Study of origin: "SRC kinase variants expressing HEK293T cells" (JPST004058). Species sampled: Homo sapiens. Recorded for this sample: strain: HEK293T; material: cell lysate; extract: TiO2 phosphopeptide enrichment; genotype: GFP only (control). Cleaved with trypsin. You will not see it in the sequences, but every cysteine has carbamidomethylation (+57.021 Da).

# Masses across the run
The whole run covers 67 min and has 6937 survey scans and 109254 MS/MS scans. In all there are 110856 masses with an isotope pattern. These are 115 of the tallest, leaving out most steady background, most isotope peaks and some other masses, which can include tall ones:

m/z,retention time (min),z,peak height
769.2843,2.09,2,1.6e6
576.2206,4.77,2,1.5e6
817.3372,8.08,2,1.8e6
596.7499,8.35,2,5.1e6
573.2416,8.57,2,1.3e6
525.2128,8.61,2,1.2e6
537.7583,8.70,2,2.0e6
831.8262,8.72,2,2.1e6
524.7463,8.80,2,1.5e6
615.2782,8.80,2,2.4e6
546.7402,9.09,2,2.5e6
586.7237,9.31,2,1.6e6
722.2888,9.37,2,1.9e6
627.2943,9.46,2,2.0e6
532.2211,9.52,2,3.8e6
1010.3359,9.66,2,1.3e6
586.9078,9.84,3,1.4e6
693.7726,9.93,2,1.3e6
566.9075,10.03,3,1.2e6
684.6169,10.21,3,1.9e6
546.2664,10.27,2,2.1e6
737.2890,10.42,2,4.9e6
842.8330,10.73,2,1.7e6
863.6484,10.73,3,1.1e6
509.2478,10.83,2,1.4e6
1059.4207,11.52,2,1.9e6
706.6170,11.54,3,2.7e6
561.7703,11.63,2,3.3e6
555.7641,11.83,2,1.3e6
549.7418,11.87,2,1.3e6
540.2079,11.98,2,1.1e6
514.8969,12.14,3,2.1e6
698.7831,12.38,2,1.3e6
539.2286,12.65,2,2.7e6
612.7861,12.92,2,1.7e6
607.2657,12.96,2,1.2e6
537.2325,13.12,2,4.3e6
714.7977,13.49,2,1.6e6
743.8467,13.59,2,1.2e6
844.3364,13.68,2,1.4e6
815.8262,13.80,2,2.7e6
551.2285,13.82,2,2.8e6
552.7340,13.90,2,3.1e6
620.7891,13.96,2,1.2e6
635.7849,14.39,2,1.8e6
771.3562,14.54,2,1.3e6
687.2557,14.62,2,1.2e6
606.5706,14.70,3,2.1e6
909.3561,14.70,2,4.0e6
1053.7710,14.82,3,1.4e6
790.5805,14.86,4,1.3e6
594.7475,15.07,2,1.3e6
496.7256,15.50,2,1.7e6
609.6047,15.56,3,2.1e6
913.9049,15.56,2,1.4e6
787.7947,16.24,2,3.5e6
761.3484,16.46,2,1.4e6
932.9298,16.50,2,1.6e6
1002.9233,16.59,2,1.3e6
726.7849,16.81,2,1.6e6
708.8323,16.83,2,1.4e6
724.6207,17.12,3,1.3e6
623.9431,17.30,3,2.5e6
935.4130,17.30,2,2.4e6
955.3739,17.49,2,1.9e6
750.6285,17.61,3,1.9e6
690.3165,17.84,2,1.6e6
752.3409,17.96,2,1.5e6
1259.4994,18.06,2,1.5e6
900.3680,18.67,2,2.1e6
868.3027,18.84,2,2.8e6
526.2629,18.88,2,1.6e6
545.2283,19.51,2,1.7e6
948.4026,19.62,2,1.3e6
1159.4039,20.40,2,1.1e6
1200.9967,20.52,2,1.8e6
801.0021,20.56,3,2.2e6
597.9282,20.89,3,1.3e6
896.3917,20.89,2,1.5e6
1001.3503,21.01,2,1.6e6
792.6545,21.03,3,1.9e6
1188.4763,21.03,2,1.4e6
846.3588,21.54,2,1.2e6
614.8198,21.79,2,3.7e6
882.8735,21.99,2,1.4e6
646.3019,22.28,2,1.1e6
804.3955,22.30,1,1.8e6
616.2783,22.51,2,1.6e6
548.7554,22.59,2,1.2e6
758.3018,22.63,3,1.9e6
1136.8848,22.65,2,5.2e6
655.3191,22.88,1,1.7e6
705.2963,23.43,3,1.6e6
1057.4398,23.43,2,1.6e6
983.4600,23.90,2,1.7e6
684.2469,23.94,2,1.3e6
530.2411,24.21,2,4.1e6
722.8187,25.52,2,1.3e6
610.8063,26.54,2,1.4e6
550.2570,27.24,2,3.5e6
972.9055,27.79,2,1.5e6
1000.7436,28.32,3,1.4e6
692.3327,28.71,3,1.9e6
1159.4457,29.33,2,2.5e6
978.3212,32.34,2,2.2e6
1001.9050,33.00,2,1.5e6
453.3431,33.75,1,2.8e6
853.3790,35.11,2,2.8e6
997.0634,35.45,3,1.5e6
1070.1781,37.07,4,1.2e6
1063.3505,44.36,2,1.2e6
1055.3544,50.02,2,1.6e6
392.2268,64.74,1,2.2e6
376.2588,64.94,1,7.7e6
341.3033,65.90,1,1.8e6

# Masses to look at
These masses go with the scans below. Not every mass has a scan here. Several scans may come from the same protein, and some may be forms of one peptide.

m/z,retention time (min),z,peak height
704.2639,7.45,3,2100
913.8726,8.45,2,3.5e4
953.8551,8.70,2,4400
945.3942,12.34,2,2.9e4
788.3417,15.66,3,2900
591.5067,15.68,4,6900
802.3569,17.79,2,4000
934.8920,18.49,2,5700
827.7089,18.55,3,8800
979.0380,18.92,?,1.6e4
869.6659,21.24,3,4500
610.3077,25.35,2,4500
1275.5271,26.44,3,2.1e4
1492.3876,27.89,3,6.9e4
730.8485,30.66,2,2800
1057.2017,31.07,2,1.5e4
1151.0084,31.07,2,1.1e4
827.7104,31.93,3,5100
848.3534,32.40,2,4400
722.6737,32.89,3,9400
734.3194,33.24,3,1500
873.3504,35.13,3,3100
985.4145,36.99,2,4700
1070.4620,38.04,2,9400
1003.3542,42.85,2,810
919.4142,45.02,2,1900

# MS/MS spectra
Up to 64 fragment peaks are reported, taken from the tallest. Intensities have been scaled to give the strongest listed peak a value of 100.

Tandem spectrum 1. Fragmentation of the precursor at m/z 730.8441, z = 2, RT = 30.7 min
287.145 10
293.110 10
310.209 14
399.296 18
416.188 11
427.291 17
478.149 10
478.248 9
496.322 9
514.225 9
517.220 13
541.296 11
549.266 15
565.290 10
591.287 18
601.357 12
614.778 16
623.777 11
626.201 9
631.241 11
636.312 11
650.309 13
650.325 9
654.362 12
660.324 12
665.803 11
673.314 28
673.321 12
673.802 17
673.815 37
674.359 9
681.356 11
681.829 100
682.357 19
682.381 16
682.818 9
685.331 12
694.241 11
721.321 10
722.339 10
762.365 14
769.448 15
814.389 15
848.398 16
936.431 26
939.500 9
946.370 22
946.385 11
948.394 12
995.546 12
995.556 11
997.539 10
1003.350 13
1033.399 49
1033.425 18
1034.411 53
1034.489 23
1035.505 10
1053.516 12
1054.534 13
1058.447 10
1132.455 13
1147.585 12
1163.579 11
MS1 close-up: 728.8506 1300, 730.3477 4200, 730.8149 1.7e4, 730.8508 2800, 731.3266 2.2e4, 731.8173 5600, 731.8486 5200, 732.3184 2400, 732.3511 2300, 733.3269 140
First choice: no reliable match

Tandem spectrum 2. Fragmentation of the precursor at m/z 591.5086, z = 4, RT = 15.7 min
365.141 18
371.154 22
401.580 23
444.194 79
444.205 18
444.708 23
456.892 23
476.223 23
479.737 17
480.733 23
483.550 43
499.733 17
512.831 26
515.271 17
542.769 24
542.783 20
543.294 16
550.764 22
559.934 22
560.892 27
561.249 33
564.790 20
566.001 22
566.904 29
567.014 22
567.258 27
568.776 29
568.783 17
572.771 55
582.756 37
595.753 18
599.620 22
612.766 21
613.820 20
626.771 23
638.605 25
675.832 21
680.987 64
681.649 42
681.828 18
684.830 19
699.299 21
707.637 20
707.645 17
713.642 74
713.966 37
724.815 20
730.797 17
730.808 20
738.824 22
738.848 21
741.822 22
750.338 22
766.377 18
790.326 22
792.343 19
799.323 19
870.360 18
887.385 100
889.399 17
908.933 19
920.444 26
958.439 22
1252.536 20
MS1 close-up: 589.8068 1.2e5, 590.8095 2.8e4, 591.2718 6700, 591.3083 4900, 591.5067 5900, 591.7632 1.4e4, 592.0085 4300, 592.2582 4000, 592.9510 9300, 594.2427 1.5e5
First choice: SHPETLTHTAS(+79.97)PHPGGAEEGDR
Probability correct: 85%
Close rivals: none in contention
Protein: Ankyrin repeat and SAM domain-containing protein 1A (ANKS1A, Q92625)
Fragment matches:
444.194 y9 2+
561.249 y11 2+
566.904 y16 3+
567.014 p-H3PO4 4+
572.771 b11-H3PO4 2+
595.753 y12-H3PO4 2+
612.766 b11-H2O 2+
713.642 y20 3+
730.797 y14 2+
738.824 b13 2+
750.338 y15-H3PO4 2+
766.377 b7
790.326 y8
799.323 y15 2+
870.360 y9-NH3
887.385 y9

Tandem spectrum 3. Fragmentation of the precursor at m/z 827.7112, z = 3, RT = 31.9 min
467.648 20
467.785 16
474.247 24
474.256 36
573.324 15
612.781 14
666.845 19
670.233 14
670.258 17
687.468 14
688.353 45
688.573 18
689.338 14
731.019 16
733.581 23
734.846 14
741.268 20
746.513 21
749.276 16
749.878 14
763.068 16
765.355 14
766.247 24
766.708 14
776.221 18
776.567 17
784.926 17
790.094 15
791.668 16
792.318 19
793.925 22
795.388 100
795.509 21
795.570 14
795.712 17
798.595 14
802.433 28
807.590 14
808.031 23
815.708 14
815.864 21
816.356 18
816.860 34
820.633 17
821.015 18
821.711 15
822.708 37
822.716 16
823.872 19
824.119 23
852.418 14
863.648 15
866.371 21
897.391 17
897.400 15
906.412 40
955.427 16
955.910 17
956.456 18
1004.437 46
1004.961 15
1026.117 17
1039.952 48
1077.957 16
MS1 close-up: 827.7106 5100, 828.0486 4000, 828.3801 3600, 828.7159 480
First choice: STTLAVDYPKT(+79.97)PTGS(+79.97)PATEVSAK
Probability correct: 75%
Close rivals: STTLAVDYPKTPT(+79.97)GS(+79.97)PATEVSAK (5%); STTLAVDYPKT(+79.97)PT(+79.97)GSPATEVSAK (5%)
The fragments leave the site open.
Protein: Lysine-specific demethylase 2B (KDM2B, Q8NHM5)
Fragment matches, assuming the first:
474.256 b5
573.324 b6
612.781 y12 2+
688.353 b7
802.433 y8
815.864 y15 2+
821.711 p-H2O 3+
897.391 y16 2+
1004.437 y18 2+
1039.952 y19 2+

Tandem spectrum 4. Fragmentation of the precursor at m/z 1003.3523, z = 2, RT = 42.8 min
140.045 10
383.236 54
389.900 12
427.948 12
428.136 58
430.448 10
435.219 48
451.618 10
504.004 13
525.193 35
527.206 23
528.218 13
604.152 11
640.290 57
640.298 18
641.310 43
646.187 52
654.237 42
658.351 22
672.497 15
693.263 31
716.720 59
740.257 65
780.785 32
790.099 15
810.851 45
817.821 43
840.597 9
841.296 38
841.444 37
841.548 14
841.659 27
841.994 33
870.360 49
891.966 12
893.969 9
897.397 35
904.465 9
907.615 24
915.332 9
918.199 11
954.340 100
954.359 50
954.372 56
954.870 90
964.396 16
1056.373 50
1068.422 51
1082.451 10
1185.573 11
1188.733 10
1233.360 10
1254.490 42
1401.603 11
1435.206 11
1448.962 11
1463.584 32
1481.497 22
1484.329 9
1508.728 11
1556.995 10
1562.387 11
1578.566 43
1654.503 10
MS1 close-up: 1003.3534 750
First choice: HEEEEWT(+79.97)DDDLVES(+79.97)L
Probability correct: 99%
Close rivals: none in contention
Protein: Cyclin-H (CCNH, P51946)
Fragment matches:
428.136 y3
525.193 b4
527.206 y4
640.298 y5
654.237 b5
740.257 b11 2+
780.785 b12-H2O 2+
870.360 y7
954.359 p-H3PO4 2+
1068.422 y9-H3PO4
1233.360 b9-H2O
1254.490 y10-H3PO4
1481.497 y11
1578.566 b12

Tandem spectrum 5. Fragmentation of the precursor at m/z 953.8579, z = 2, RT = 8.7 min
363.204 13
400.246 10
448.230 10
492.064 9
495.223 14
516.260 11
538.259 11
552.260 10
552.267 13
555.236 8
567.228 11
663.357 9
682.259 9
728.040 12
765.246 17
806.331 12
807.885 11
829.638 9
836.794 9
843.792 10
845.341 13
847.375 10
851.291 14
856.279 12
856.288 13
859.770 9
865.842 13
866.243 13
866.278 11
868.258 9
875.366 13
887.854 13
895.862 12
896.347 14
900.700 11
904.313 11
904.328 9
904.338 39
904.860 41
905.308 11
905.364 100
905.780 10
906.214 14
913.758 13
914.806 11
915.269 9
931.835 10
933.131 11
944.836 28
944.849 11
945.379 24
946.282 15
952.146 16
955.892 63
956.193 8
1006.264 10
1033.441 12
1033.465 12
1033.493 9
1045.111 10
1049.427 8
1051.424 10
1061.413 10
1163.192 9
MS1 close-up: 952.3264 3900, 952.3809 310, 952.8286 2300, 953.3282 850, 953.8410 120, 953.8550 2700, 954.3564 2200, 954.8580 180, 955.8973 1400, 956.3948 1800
First choice: unassigned

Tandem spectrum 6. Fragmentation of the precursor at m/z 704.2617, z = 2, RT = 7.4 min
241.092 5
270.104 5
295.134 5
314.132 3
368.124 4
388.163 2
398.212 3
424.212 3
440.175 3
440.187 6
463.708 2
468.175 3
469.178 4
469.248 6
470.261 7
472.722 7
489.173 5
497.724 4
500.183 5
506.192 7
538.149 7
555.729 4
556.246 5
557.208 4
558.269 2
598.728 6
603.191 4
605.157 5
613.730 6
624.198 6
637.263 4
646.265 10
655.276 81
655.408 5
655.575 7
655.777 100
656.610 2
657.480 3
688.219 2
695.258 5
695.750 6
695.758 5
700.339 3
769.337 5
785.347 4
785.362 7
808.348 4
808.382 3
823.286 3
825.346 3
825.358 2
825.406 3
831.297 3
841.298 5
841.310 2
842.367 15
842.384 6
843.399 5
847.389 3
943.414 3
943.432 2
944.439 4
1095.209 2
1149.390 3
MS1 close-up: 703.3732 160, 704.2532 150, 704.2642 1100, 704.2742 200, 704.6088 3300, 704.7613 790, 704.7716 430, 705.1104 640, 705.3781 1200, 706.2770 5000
First choice: (-17.03)-QAS(+79.97)DTGSNDAHNK
Probability correct: 85%
Close rivals: none in contention
Protein: Isoform 5 of Calpastatin (CAST, P20810-5) (or a close relative)
Fragment matches:
398.212 y3
469.248 y4
605.157 b6-H2O
695.258 p-H2O 2+
695.750 p-NH3 2+
695.758 p-H2O 2+ isotope
785.347 y7
825.346 y8-NH3
841.298 b9-H3PO4
842.367 y8
943.414 y9

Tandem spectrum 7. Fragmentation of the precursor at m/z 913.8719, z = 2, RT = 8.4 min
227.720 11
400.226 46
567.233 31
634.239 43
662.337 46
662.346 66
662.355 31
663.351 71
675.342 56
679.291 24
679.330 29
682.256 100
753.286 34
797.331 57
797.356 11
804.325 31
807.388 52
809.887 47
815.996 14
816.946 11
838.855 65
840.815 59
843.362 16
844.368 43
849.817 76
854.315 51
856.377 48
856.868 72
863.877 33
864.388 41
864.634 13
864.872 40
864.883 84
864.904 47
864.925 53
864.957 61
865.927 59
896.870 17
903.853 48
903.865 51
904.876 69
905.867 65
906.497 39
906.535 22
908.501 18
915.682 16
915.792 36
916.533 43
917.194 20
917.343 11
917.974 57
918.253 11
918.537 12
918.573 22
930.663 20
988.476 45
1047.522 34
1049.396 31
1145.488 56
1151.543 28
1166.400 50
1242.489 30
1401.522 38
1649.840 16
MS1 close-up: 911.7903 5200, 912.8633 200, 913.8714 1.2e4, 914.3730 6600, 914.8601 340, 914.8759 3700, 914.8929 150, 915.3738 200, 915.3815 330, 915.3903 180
First choice: KRDS(+79.97)DAGSST(+79.97)PTTSTR
Probability correct: 70%
Close rivals: KRDS(+79.97)DAGSS(+79.97)TPTTSTR (10%); KRDS(+79.97)DAGS(+79.97)STPTTSTR (5%)
The fragments leave the site open.
Protein: SWI/SNF-related matrix-associated actin-dependent regulator of chromatin subfamily A member 4 (SMARCA4, P51532)
Fragment matches, assuming the first:
400.226 b3
567.233 b4
662.346 y6
682.256 b5
753.286 b6
840.815 y15-H2O 2+
843.362 y7
849.817 y15 2+
864.883 p-H3PO4 2+
904.876 p-H2O 2+
1047.522 y11-H3PO4
1145.488 y11
1242.489 y12-H2O

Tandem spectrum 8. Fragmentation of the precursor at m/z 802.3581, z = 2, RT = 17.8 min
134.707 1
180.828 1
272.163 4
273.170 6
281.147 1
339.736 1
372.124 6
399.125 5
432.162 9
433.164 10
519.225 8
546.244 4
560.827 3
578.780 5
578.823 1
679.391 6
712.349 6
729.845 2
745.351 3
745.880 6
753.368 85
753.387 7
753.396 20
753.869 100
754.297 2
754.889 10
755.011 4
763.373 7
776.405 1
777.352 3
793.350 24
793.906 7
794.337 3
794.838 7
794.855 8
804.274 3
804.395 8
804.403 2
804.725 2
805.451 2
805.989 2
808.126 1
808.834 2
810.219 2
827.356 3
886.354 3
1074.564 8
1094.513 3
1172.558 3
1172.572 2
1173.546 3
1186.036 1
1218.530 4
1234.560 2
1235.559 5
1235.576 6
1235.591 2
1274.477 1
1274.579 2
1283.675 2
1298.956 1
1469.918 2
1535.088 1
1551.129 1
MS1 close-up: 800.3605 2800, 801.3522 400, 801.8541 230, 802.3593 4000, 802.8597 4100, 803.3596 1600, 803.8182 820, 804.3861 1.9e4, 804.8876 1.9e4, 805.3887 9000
First choice: CRDPPSNPVAAS(+79.97)PR
Probability correct: 90%
Close rivals: none in contention
Protein: Zinc finger protein 280C (ZNF280C, Q8ND82)
Fragment matches:
432.162 b3
679.391 y7-H3PO4
753.368 p-H3PO4 2+
753.869 p-H3PO4 2+ isotope
793.350 p-H2O 2+
827.356 b7
1074.564 y11-H3PO4
1094.513 b10
1172.558 y11
1234.560 b12-H3PO4

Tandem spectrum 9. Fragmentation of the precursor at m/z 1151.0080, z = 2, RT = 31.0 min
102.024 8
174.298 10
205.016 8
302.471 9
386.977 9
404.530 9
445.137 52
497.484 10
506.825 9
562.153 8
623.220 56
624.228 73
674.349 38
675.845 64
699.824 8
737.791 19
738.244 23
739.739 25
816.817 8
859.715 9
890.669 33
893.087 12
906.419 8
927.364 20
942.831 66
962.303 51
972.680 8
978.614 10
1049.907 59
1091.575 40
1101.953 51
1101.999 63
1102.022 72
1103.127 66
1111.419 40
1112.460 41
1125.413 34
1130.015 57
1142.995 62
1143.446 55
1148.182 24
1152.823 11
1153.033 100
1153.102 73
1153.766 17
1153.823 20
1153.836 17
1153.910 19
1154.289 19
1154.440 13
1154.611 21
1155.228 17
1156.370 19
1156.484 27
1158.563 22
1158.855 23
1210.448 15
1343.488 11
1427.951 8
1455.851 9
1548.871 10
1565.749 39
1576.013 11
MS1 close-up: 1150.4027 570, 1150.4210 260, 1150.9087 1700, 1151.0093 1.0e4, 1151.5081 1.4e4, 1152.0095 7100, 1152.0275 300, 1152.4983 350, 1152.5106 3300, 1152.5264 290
First choice: RSS(+79.97)PDDGNDVSPYSLSPVSNK
Probability correct: 45%
Close rivals: RS(+79.97)SPDDGNDVSPYSLSPVSNK (15%)
The fragments leave the site open.
Protein: Fizzy-related protein homolog (FZR1, Q9UM11), if the peptide is right
Fragment matches, assuming the first:
623.220 b5
738.244 b6
1091.575 y10
1102.022 p-H3PO4 2+
1112.460 b11-H3PO4
1210.448 b11

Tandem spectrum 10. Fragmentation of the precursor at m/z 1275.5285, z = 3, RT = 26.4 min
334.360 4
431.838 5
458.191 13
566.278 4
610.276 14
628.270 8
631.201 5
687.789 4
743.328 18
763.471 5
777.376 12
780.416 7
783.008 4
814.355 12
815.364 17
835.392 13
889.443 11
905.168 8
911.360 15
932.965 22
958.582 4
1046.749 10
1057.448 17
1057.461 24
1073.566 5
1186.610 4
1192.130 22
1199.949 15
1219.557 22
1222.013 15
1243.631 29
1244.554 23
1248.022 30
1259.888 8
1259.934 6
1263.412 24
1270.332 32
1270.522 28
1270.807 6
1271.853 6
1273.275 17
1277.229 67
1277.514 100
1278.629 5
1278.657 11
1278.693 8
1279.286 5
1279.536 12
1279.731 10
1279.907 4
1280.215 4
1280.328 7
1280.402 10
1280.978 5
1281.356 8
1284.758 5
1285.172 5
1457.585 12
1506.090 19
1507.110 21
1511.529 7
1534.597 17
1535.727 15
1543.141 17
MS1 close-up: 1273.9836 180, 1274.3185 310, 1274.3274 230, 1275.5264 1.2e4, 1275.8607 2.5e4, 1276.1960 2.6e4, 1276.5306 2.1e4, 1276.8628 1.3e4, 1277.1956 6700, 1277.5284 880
First choice: EGEAAAVEGPCPSQES(+79.97)LSQEENPEPTEDERSEEK
Probability correct: 20%
Close rivals: EGEAAAVEGPCPSQESLS(+79.97)QEENPEPTEDERSEEK (20%); EGEAAAVEGPCPS(+79.97)QESLSQEENPEPTEDERSEEK (15%)
The fragments leave the site open.
Protein: RNA N(6)-adenosine-methyltransferase METTL16 (METTL16, Q86W50), if the peptide is right
Fragment matches, assuming the first:
458.191 b5
610.276 y10 2+
777.376 y6
814.355 b9
1219.557 y10
1457.585 y24 2+
1506.090 y25 2+
1534.597 y26 2+

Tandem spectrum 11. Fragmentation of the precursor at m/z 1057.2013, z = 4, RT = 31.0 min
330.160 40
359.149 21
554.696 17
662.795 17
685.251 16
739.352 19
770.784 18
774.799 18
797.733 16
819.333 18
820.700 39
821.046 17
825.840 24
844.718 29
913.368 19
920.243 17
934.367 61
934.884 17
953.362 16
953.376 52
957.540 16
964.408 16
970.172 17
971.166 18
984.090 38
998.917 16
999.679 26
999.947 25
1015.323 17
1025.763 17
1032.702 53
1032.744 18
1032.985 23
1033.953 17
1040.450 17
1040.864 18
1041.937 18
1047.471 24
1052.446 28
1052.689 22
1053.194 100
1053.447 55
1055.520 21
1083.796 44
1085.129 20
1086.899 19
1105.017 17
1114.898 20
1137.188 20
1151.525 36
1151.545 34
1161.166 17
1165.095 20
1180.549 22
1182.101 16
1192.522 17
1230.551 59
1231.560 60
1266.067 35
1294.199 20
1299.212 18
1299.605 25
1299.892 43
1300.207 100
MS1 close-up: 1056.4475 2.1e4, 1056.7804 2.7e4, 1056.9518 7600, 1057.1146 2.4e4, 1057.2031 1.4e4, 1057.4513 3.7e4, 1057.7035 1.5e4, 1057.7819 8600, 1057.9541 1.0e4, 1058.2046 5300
First choice: no confident match

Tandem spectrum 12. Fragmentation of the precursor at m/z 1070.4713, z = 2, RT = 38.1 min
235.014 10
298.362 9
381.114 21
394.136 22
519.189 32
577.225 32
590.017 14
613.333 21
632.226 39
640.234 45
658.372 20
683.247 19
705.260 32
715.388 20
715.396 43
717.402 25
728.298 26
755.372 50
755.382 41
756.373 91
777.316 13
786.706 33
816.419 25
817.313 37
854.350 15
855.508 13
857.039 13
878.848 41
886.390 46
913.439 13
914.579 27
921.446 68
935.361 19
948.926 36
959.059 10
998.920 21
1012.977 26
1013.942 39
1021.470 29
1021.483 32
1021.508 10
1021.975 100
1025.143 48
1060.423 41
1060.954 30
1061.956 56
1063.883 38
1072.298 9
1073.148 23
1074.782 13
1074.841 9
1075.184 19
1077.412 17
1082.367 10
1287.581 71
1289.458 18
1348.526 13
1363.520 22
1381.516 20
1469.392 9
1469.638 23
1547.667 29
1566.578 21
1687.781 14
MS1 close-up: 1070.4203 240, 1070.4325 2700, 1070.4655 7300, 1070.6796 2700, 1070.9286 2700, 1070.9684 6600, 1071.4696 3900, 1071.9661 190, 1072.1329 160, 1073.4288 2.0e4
First choice: NVS(+79.97)PEFVPCEGEGGFGLHK
Probability correct: 60%
Close rivals: none in contention
Protein: Centrosomal protein of 152 kDa (CEP152, O94986), if the peptide is right
Fragment matches:
381.114 b3
658.372 y6
715.388 y7
755.372 b7-H3PO4
1021.470 p-H3PO4 2+
1061.956 p-NH3 2+
1287.581 y12

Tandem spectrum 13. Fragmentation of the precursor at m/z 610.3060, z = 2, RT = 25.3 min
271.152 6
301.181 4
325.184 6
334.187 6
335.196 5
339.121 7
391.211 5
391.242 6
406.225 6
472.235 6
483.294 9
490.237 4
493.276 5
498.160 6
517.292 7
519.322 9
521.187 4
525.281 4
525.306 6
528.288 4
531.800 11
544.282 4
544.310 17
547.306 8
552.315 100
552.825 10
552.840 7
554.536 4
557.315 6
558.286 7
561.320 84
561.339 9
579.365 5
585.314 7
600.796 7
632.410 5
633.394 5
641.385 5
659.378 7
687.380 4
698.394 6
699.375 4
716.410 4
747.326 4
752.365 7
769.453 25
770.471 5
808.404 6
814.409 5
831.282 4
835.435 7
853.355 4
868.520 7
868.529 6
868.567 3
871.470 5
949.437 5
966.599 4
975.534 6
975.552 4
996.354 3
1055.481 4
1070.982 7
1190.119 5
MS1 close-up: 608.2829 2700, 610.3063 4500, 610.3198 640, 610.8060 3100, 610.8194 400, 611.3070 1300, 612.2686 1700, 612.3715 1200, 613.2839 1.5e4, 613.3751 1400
First choice: S(+79.97)SPVHIIATSK
Probability correct: 65%
Close rivals: SS(+79.97)PVHIIATSK (35%)
The fragments leave the site open.
Protein: HMG box-containing protein 1 (HBP1, O60381)
Fragment matches, assuming the first:
334.187 internal PVH
335.196 y3
406.225 y4
483.294 y9 2+
490.237 b5-H3PO4
519.322 y5
561.320 p-H3PO4 2+
632.410 y6
716.410 b7-H3PO4
769.453 y7
868.529 y8
975.534 b10-H3PO4
1055.481 b10-H2O

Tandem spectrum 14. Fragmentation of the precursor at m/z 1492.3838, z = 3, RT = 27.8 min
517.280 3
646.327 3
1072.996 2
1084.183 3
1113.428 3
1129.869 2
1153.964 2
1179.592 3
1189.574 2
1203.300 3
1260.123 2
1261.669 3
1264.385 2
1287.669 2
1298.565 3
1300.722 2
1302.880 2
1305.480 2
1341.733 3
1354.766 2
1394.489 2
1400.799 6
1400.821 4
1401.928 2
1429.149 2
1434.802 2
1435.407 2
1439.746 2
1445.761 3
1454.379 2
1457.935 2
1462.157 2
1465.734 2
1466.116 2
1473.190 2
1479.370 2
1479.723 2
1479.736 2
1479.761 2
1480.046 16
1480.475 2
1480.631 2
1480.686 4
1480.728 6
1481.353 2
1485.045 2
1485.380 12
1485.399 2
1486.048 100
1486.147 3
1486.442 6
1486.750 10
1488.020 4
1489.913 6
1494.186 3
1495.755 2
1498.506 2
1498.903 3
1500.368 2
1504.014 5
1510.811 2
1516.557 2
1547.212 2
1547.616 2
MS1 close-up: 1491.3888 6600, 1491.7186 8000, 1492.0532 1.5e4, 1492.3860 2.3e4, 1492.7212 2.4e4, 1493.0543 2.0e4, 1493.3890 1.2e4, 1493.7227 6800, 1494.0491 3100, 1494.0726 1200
First choice: no reliable match

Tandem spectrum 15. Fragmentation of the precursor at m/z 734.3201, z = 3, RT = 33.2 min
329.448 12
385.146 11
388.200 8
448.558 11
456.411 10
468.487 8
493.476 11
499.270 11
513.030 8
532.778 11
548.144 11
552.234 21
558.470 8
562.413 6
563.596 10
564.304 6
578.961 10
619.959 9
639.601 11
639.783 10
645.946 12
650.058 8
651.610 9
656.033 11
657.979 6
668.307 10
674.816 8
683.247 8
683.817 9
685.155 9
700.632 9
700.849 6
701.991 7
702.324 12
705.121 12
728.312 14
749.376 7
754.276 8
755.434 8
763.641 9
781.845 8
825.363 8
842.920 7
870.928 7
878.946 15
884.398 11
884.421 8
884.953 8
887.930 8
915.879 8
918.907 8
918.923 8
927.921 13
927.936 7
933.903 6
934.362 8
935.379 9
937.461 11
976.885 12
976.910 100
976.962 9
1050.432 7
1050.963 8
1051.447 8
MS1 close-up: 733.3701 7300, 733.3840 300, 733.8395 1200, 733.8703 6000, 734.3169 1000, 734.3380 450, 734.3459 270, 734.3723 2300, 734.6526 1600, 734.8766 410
First choice: TFSESSVWSQQSS(+79.97)RPS(+79.97)LK
Probability correct: 35%
Close rivals: TFSESSVWSQQS(+79.97)S(+79.97)RPSLK (15%); TFSESSVWSQQS(+79.97)SRPS(+79.97)LK (10%); TFSESSVWS(+79.97)QQSS(+79.97)RPSLK (10%)
The fragments leave the site open.
Protein: ATP-binding cassette sub-family C member 4 (ABCC4, O15439), if the peptide is right
Fragment matches, assuming the first:
552.234 b5
651.610 y16 3+
700.632 y17 3+
728.312 p-H2O 3+
749.376 y6-H3PO4
781.845 y12 2+
825.363 y13 2+
884.398 y15-H3PO4 2+
927.921 y16-H3PO4 2+
934.362 y7
976.910 y16 2+
1050.432 y17 2+

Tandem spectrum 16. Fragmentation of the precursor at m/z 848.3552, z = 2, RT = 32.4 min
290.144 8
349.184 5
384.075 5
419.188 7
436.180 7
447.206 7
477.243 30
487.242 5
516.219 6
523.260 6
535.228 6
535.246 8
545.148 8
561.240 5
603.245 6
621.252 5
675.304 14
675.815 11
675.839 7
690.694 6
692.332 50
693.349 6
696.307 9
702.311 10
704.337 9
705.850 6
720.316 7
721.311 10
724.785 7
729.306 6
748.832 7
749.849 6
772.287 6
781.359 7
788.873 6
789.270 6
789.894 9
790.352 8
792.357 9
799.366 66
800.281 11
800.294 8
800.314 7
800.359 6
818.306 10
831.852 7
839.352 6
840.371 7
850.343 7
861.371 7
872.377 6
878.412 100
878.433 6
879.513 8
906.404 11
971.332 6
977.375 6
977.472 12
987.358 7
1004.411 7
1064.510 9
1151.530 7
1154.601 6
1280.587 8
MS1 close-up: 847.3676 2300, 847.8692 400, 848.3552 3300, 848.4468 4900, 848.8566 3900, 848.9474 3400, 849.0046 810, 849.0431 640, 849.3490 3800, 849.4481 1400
First choice: TFS(+79.97)ESSVWSQQSSR
Probability correct: 60%
Close rivals: T(+79.97)FSESSVWSQQSSR (35%)
The fragments leave the site open.
Protein: ATP-binding cassette sub-family C member 4 (ABCC4, O15439)
Fragment matches, assuming the first:
349.184 y3
477.243 y4
621.252 b6-H3PO4
675.304 y6-NH3
692.332 y6
720.316 b7-H3PO4
748.832 y13-H3PO4 2+
799.366 p-H3PO4 2+
800.281 b7-H2O
818.306 b7
839.352 p-H2O 2+
878.412 y7
906.404 b8-H3PO4
977.472 y8
1064.510 y9
1151.530 y10
1280.587 y11

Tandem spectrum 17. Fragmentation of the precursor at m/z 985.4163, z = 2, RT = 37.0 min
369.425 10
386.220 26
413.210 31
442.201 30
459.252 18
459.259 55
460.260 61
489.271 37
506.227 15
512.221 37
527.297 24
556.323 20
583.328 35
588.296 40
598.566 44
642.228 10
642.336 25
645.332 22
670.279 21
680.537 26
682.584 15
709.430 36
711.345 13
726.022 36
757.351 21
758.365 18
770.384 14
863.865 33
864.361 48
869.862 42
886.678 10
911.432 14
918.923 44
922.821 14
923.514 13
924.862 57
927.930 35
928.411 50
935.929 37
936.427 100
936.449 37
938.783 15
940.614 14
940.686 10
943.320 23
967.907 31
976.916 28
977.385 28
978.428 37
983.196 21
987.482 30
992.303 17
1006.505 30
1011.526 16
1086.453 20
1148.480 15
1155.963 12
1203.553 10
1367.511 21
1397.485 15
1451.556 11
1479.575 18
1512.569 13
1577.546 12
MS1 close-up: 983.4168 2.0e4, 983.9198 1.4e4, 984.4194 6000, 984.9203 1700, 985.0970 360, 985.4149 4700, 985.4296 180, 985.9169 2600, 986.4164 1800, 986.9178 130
First choice: WGLGLDDEGS(+79.97)SQGEPQSK
Probability correct: 45%
Close rivals: WGLGLDDEGSS(+79.97)QGEPQSK (45%)
The fragments leave the site open.
Protein: CREB-binding protein (CREBBP, Q92793)
Fragment matches, assuming the first:
459.259 y4
527.297 b5
588.296 y5
642.336 b6
645.332 y6
757.351 b7
863.865 y16 2+
864.361 y16 2+ isotope
936.427 p-H3PO4 2+
976.916 p-NH3 2+

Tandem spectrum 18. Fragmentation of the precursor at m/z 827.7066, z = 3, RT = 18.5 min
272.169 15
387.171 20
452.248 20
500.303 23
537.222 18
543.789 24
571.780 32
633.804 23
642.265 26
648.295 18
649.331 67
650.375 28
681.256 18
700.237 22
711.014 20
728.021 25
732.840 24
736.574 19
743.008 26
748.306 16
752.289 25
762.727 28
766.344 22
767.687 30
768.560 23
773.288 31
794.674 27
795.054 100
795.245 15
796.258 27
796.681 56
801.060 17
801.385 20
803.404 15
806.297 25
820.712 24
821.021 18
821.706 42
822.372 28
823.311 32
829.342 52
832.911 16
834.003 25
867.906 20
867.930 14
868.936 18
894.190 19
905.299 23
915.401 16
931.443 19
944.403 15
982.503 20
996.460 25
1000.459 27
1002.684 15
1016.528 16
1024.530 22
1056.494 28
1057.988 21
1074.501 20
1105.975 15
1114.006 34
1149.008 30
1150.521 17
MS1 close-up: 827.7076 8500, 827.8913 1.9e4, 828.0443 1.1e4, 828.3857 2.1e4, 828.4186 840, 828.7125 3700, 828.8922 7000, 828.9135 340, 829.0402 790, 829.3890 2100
First choice: SPAPVQS(+79.97)PRPQSQPPHSSPS(+79.97)PR
Probability correct: 25%
Close rivals: SPAPVQS(+79.97)PRPQSQPPHSS(+79.97)PSPR (20%); S(+79.97)PAPVQSPRPQSQPPHSSPS(+79.97)PR (10%); SPAPVQS(+79.97)PRPQSQPPHS(+79.97)SPSPR (10%)
The fragments leave the site open.
Protein: CREB-binding protein (CREBBP, Q92793), if the peptide is right
Fragment matches, assuming the first:
272.169 y2
452.248 b5
648.295 b12-NH3 2+
649.331 b7-H3PO4
766.344 y20 3+
795.054 p-H3PO4 3+
821.706 p-H2O 3+
829.342 y7-H2O
867.906 y15 2+
944.403 y8
1000.459 b9
1056.494 b20-H3PO4 2+
1149.008 y20 2+

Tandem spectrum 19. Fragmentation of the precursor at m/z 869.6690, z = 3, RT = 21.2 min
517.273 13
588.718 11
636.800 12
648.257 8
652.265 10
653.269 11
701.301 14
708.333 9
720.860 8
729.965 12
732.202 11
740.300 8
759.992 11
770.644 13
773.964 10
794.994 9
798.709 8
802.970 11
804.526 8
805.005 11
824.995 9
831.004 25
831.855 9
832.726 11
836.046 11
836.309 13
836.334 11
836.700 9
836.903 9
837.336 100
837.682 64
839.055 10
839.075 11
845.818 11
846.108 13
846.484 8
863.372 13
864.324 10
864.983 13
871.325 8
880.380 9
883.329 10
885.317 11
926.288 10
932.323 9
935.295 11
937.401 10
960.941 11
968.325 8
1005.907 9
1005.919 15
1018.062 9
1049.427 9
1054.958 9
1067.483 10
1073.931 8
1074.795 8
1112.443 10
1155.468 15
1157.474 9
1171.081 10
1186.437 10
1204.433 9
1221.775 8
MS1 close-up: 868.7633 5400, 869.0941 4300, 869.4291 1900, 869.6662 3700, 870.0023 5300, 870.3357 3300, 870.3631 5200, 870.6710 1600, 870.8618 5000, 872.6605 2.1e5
First choice: AESISSDEEVHES(+79.97)VDS(+79.97)DNQQNK
Probability correct: 30%
Close rivals: AESIS(+79.97)SDEEVHES(+79.97)VDSDNQQNK (5%); AESISS(+79.97)DEEVHES(+79.97)VDSDNQQNK (5%)
The fragments leave the site open.
Protein: Zinc fingers and homeoboxes protein 1 (ZHX1, Q9UKY1), if the peptide is right
Fragment matches, assuming the first:
517.273 y4
773.964 y19 3+
802.970 y20 3+

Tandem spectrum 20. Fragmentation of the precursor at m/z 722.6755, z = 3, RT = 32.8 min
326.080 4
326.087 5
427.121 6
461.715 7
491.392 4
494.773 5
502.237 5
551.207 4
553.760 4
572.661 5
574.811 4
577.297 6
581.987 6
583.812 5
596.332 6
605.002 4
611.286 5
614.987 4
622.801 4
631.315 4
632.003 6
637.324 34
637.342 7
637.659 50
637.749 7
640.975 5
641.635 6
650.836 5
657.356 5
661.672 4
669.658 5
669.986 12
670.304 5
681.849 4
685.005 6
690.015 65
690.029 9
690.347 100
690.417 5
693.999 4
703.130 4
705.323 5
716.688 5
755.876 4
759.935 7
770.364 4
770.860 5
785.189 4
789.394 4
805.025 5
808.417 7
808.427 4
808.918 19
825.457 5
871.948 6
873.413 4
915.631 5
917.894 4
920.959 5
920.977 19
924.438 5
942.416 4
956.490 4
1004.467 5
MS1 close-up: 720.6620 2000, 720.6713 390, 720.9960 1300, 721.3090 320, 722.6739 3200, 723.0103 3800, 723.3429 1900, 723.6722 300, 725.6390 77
First choice: SAS(+79.97)PQPAFHLKPDT(+79.97)PVSVK
Probability correct: 60%
Close rivals: S(+79.97)ASPQPAFHLKPDT(+79.97)PVSVK (15%); SAS(+79.97)PQPAFHLKPDTPVS(+79.97)VK (10%)
The fragments leave the site open.
Protein: Protocadherin-9 (PCDH9, Q9HC56)
Fragment matches, assuming the first:
326.080 b3
461.715 y8 2+
622.801 b11 2+
650.836 y11 2+
669.986 y17 3+
690.015 p-H3PO4 3+
690.347 p-H3PO4 3+ isotope
770.364 b14-H3PO4 2+
770.860 b14-H3PO4 2+ isotope
808.417 y14 2+
920.977 y16 2+
1004.467 y17 2+

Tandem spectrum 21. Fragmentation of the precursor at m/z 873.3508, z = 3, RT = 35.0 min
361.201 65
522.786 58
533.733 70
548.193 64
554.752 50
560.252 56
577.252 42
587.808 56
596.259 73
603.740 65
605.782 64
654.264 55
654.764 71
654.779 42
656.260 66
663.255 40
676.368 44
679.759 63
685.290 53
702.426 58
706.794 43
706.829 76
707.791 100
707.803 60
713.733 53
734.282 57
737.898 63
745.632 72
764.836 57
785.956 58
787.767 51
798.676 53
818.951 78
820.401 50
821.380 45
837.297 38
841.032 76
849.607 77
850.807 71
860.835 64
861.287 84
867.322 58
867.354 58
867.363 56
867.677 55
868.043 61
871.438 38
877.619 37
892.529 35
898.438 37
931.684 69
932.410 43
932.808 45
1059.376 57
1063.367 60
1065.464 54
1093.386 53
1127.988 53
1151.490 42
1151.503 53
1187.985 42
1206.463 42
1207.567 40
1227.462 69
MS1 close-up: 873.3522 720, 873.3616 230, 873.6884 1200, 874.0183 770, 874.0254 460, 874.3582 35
First choice: S(+79.97)LSKSDS(+79.97)DLLTCSPTEDATMGSR
Probability correct: 10%
Close rivals: SLSKS(+79.97)DS(+79.97)DLLTCSPTEDATMGSR (10%); S(+79.97)LSKS(+79.97)DSDLLTCSPTEDATMGSR (10%); SLS(+79.97)KSDS(+79.97)DLLTCSPTEDATMGSR (10%)
The fragments leave the site open.
Protein: Ankyrin repeat and SAM domain-containing protein 1A (ANKS1A, Q92625), if the peptide is right
Fragment matches, assuming the first:
554.752 b10-H3PO4 2+
603.740 b10 2+
654.264 b11 2+
654.764 b11 2+ isotope
685.290 b12-H3PO4 2+
706.794 y13 2+
734.282 b12 2+
867.354 p-H2O 3+
867.677 p-NH3 3+
1093.386 b9
1151.503 y11
1206.463 b10

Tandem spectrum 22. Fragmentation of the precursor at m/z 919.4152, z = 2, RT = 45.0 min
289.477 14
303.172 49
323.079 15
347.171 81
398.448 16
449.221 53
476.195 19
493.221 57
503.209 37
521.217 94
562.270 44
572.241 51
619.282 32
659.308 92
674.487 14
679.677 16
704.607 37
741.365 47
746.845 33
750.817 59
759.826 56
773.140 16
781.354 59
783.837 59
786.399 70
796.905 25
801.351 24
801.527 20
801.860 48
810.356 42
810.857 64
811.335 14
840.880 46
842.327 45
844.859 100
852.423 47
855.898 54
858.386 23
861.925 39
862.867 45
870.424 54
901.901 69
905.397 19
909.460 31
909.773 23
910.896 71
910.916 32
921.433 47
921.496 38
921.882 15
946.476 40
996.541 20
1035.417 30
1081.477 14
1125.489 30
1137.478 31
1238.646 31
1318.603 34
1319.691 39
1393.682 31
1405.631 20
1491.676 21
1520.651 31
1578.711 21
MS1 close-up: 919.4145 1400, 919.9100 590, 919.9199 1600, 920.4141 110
First choice: SATSSSPGS(+79.97)PLHSLETSL
Probability correct: 80%
Close rivals: SATSSSPGS(+79.97)PIHSLETSL (5%)
The I/L forms fit the peaks equally well.
Protein: Plasma membrane calcium-transporting ATPase 1 (ATP2B1, P20020) (or a close relative)
Fragment matches, assuming the first:
449.221 y4
503.209 b6-H2O
521.217 b6
659.308 y12 2+
750.817 b15-H2O 2+
759.826 b15 2+
786.399 y7
801.351 b16-H2O 2+
810.356 b16 2+
810.857 b16 2+ isotope
844.859 b17-H2O 2+
870.424 p-H3PO4 2+
910.896 p-NH3 2+
996.541 y9
1393.682 y14-H3PO4
1491.676 y14
1578.711 y15

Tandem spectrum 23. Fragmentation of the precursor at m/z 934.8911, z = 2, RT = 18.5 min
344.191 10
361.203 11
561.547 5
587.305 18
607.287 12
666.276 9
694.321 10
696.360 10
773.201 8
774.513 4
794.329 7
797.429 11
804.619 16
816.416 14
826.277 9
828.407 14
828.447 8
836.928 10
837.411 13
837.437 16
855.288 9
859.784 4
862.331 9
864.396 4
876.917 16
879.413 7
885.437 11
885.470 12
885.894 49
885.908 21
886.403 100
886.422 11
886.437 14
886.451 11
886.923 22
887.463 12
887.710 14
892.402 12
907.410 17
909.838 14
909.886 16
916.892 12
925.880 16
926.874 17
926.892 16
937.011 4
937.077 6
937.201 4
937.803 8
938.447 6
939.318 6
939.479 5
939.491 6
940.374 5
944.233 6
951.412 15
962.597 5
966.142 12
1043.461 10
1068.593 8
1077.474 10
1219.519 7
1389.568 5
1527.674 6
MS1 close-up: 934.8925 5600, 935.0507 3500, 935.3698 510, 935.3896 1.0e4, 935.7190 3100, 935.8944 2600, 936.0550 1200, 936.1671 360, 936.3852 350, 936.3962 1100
First choice: RRS(+79.97)GEQITS(+79.97)SPVS(+79.97)PK
Probability correct: 35%
Close rivals: RRS(+79.97)GEQITSS(+79.97)PVS(+79.97)PK (15%); RRS(+79.97)GEQITS(+79.97)S(+79.97)PVSPK (5%); RRS(+79.97)GEQIT(+79.97)SSPVS(+79.97)PK (5%)
The fragments leave the site open.
Protein: Inositol hexakisphosphate and diphosphoinositol-pentakisphosphate kinase 2 (PPIP5K2, O43314), if the peptide is right
Fragment matches, assuming the first:
607.287 y5
666.276 b5
694.321 y6
696.360 b6-H3PO4
794.329 b6
864.396 y8-H3PO4
885.894 p-H3PO4 2+
886.403 p-H3PO4 2+ isotope
907.410 b7
925.880 p-H2O 2+
1077.474 b9-H3PO4
1389.568 y12

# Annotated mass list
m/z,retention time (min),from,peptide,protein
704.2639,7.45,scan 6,(-17.03)-QAS(+79.97)DTGSNDAHNK,CAST (or a close relative)
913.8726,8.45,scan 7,KRDS(+79.97)DAGSST(+79.97)PTTSTR (site uncertain),SMARCA4
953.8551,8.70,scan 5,unassigned,-
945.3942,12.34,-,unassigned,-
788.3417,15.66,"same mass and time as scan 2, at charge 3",SHPETLTHTAS(+79.97)PHPGGAEEGDR,ANKS1A
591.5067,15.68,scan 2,SHPETLTHTAS(+79.97)PHPGGAEEGDR,ANKS1A
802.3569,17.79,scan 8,CRDPPSNPVAAS(+79.97)PR,ZNF280C
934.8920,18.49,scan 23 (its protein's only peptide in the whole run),RRS(+79.97)GEQITS(+79.97)SPVS(+79.97)PK (only a guess),"PPIP5K2, if the peptide is right (rests on one peptide)"
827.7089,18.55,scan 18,SPAPVQS(+79.97)PRPQSQPPHSSPS(+79.97)PR (only a guess),"CREBBP, if the peptide is right"
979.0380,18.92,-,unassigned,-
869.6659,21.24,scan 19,AESISSDEEVHES(+79.97)VDS(+79.97)DNQQNK (only a guess),"ZHX1, if the peptide is right"
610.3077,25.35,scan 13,S(+79.97)SPVHIIATSK (site uncertain),HBP1
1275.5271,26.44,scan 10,EGEAAAVEGPCPSQES(+79.97)LSQEENPEPTEDERSEEK (only a guess),"METTL16, if the peptide is right"
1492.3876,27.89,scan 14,unassigned,-
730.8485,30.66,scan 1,unassigned,-
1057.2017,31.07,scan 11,unassigned,-
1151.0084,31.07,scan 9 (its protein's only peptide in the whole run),RSS(+79.97)PDDGNDVSPYSLSPVSNK (only a guess),"FZR1, if the peptide is right (rests on one peptide)"
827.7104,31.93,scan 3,STTLAVDYPKT(+79.97)PTGS(+79.97)PATEVSAK (site uncertain),KDM2B
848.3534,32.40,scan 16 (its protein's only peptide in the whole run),TFS(+79.97)ESSVWSQQSSR (site uncertain),ABCC4 (rests on one peptide)
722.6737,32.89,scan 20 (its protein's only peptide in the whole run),SAS(+79.97)PQPAFHLKPDT(+79.97)PVSVK (site uncertain),PCDH9 (rests on one peptide)
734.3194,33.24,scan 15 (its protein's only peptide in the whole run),TFSESSVWSQQSS(+79.97)RPS(+79.97)LK (only a guess),"ABCC4, if the peptide is right (rests on one peptide)"
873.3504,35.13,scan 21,S(+79.97)LSKSDS(+79.97)DLLTCSPTEDATMGSR (only a guess),"ANKS1A, if the peptide is right"
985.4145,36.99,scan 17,WGLGLDDEGS(+79.97)SQGEPQSK (site uncertain),CREBBP
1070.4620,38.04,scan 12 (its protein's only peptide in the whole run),NVS(+79.97)PEFVPCEGEGGFGLHK (uncertain),"CEP152, if the peptide is right (rests on one peptide)"
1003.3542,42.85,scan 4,HEEEEWT(+79.97)DDDLVES(+79.97)L,CCNH
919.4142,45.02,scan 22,SATSSSPGS(+79.97)PLHSLETSL (I or L uncertain),ATP2B1 (or a close relative)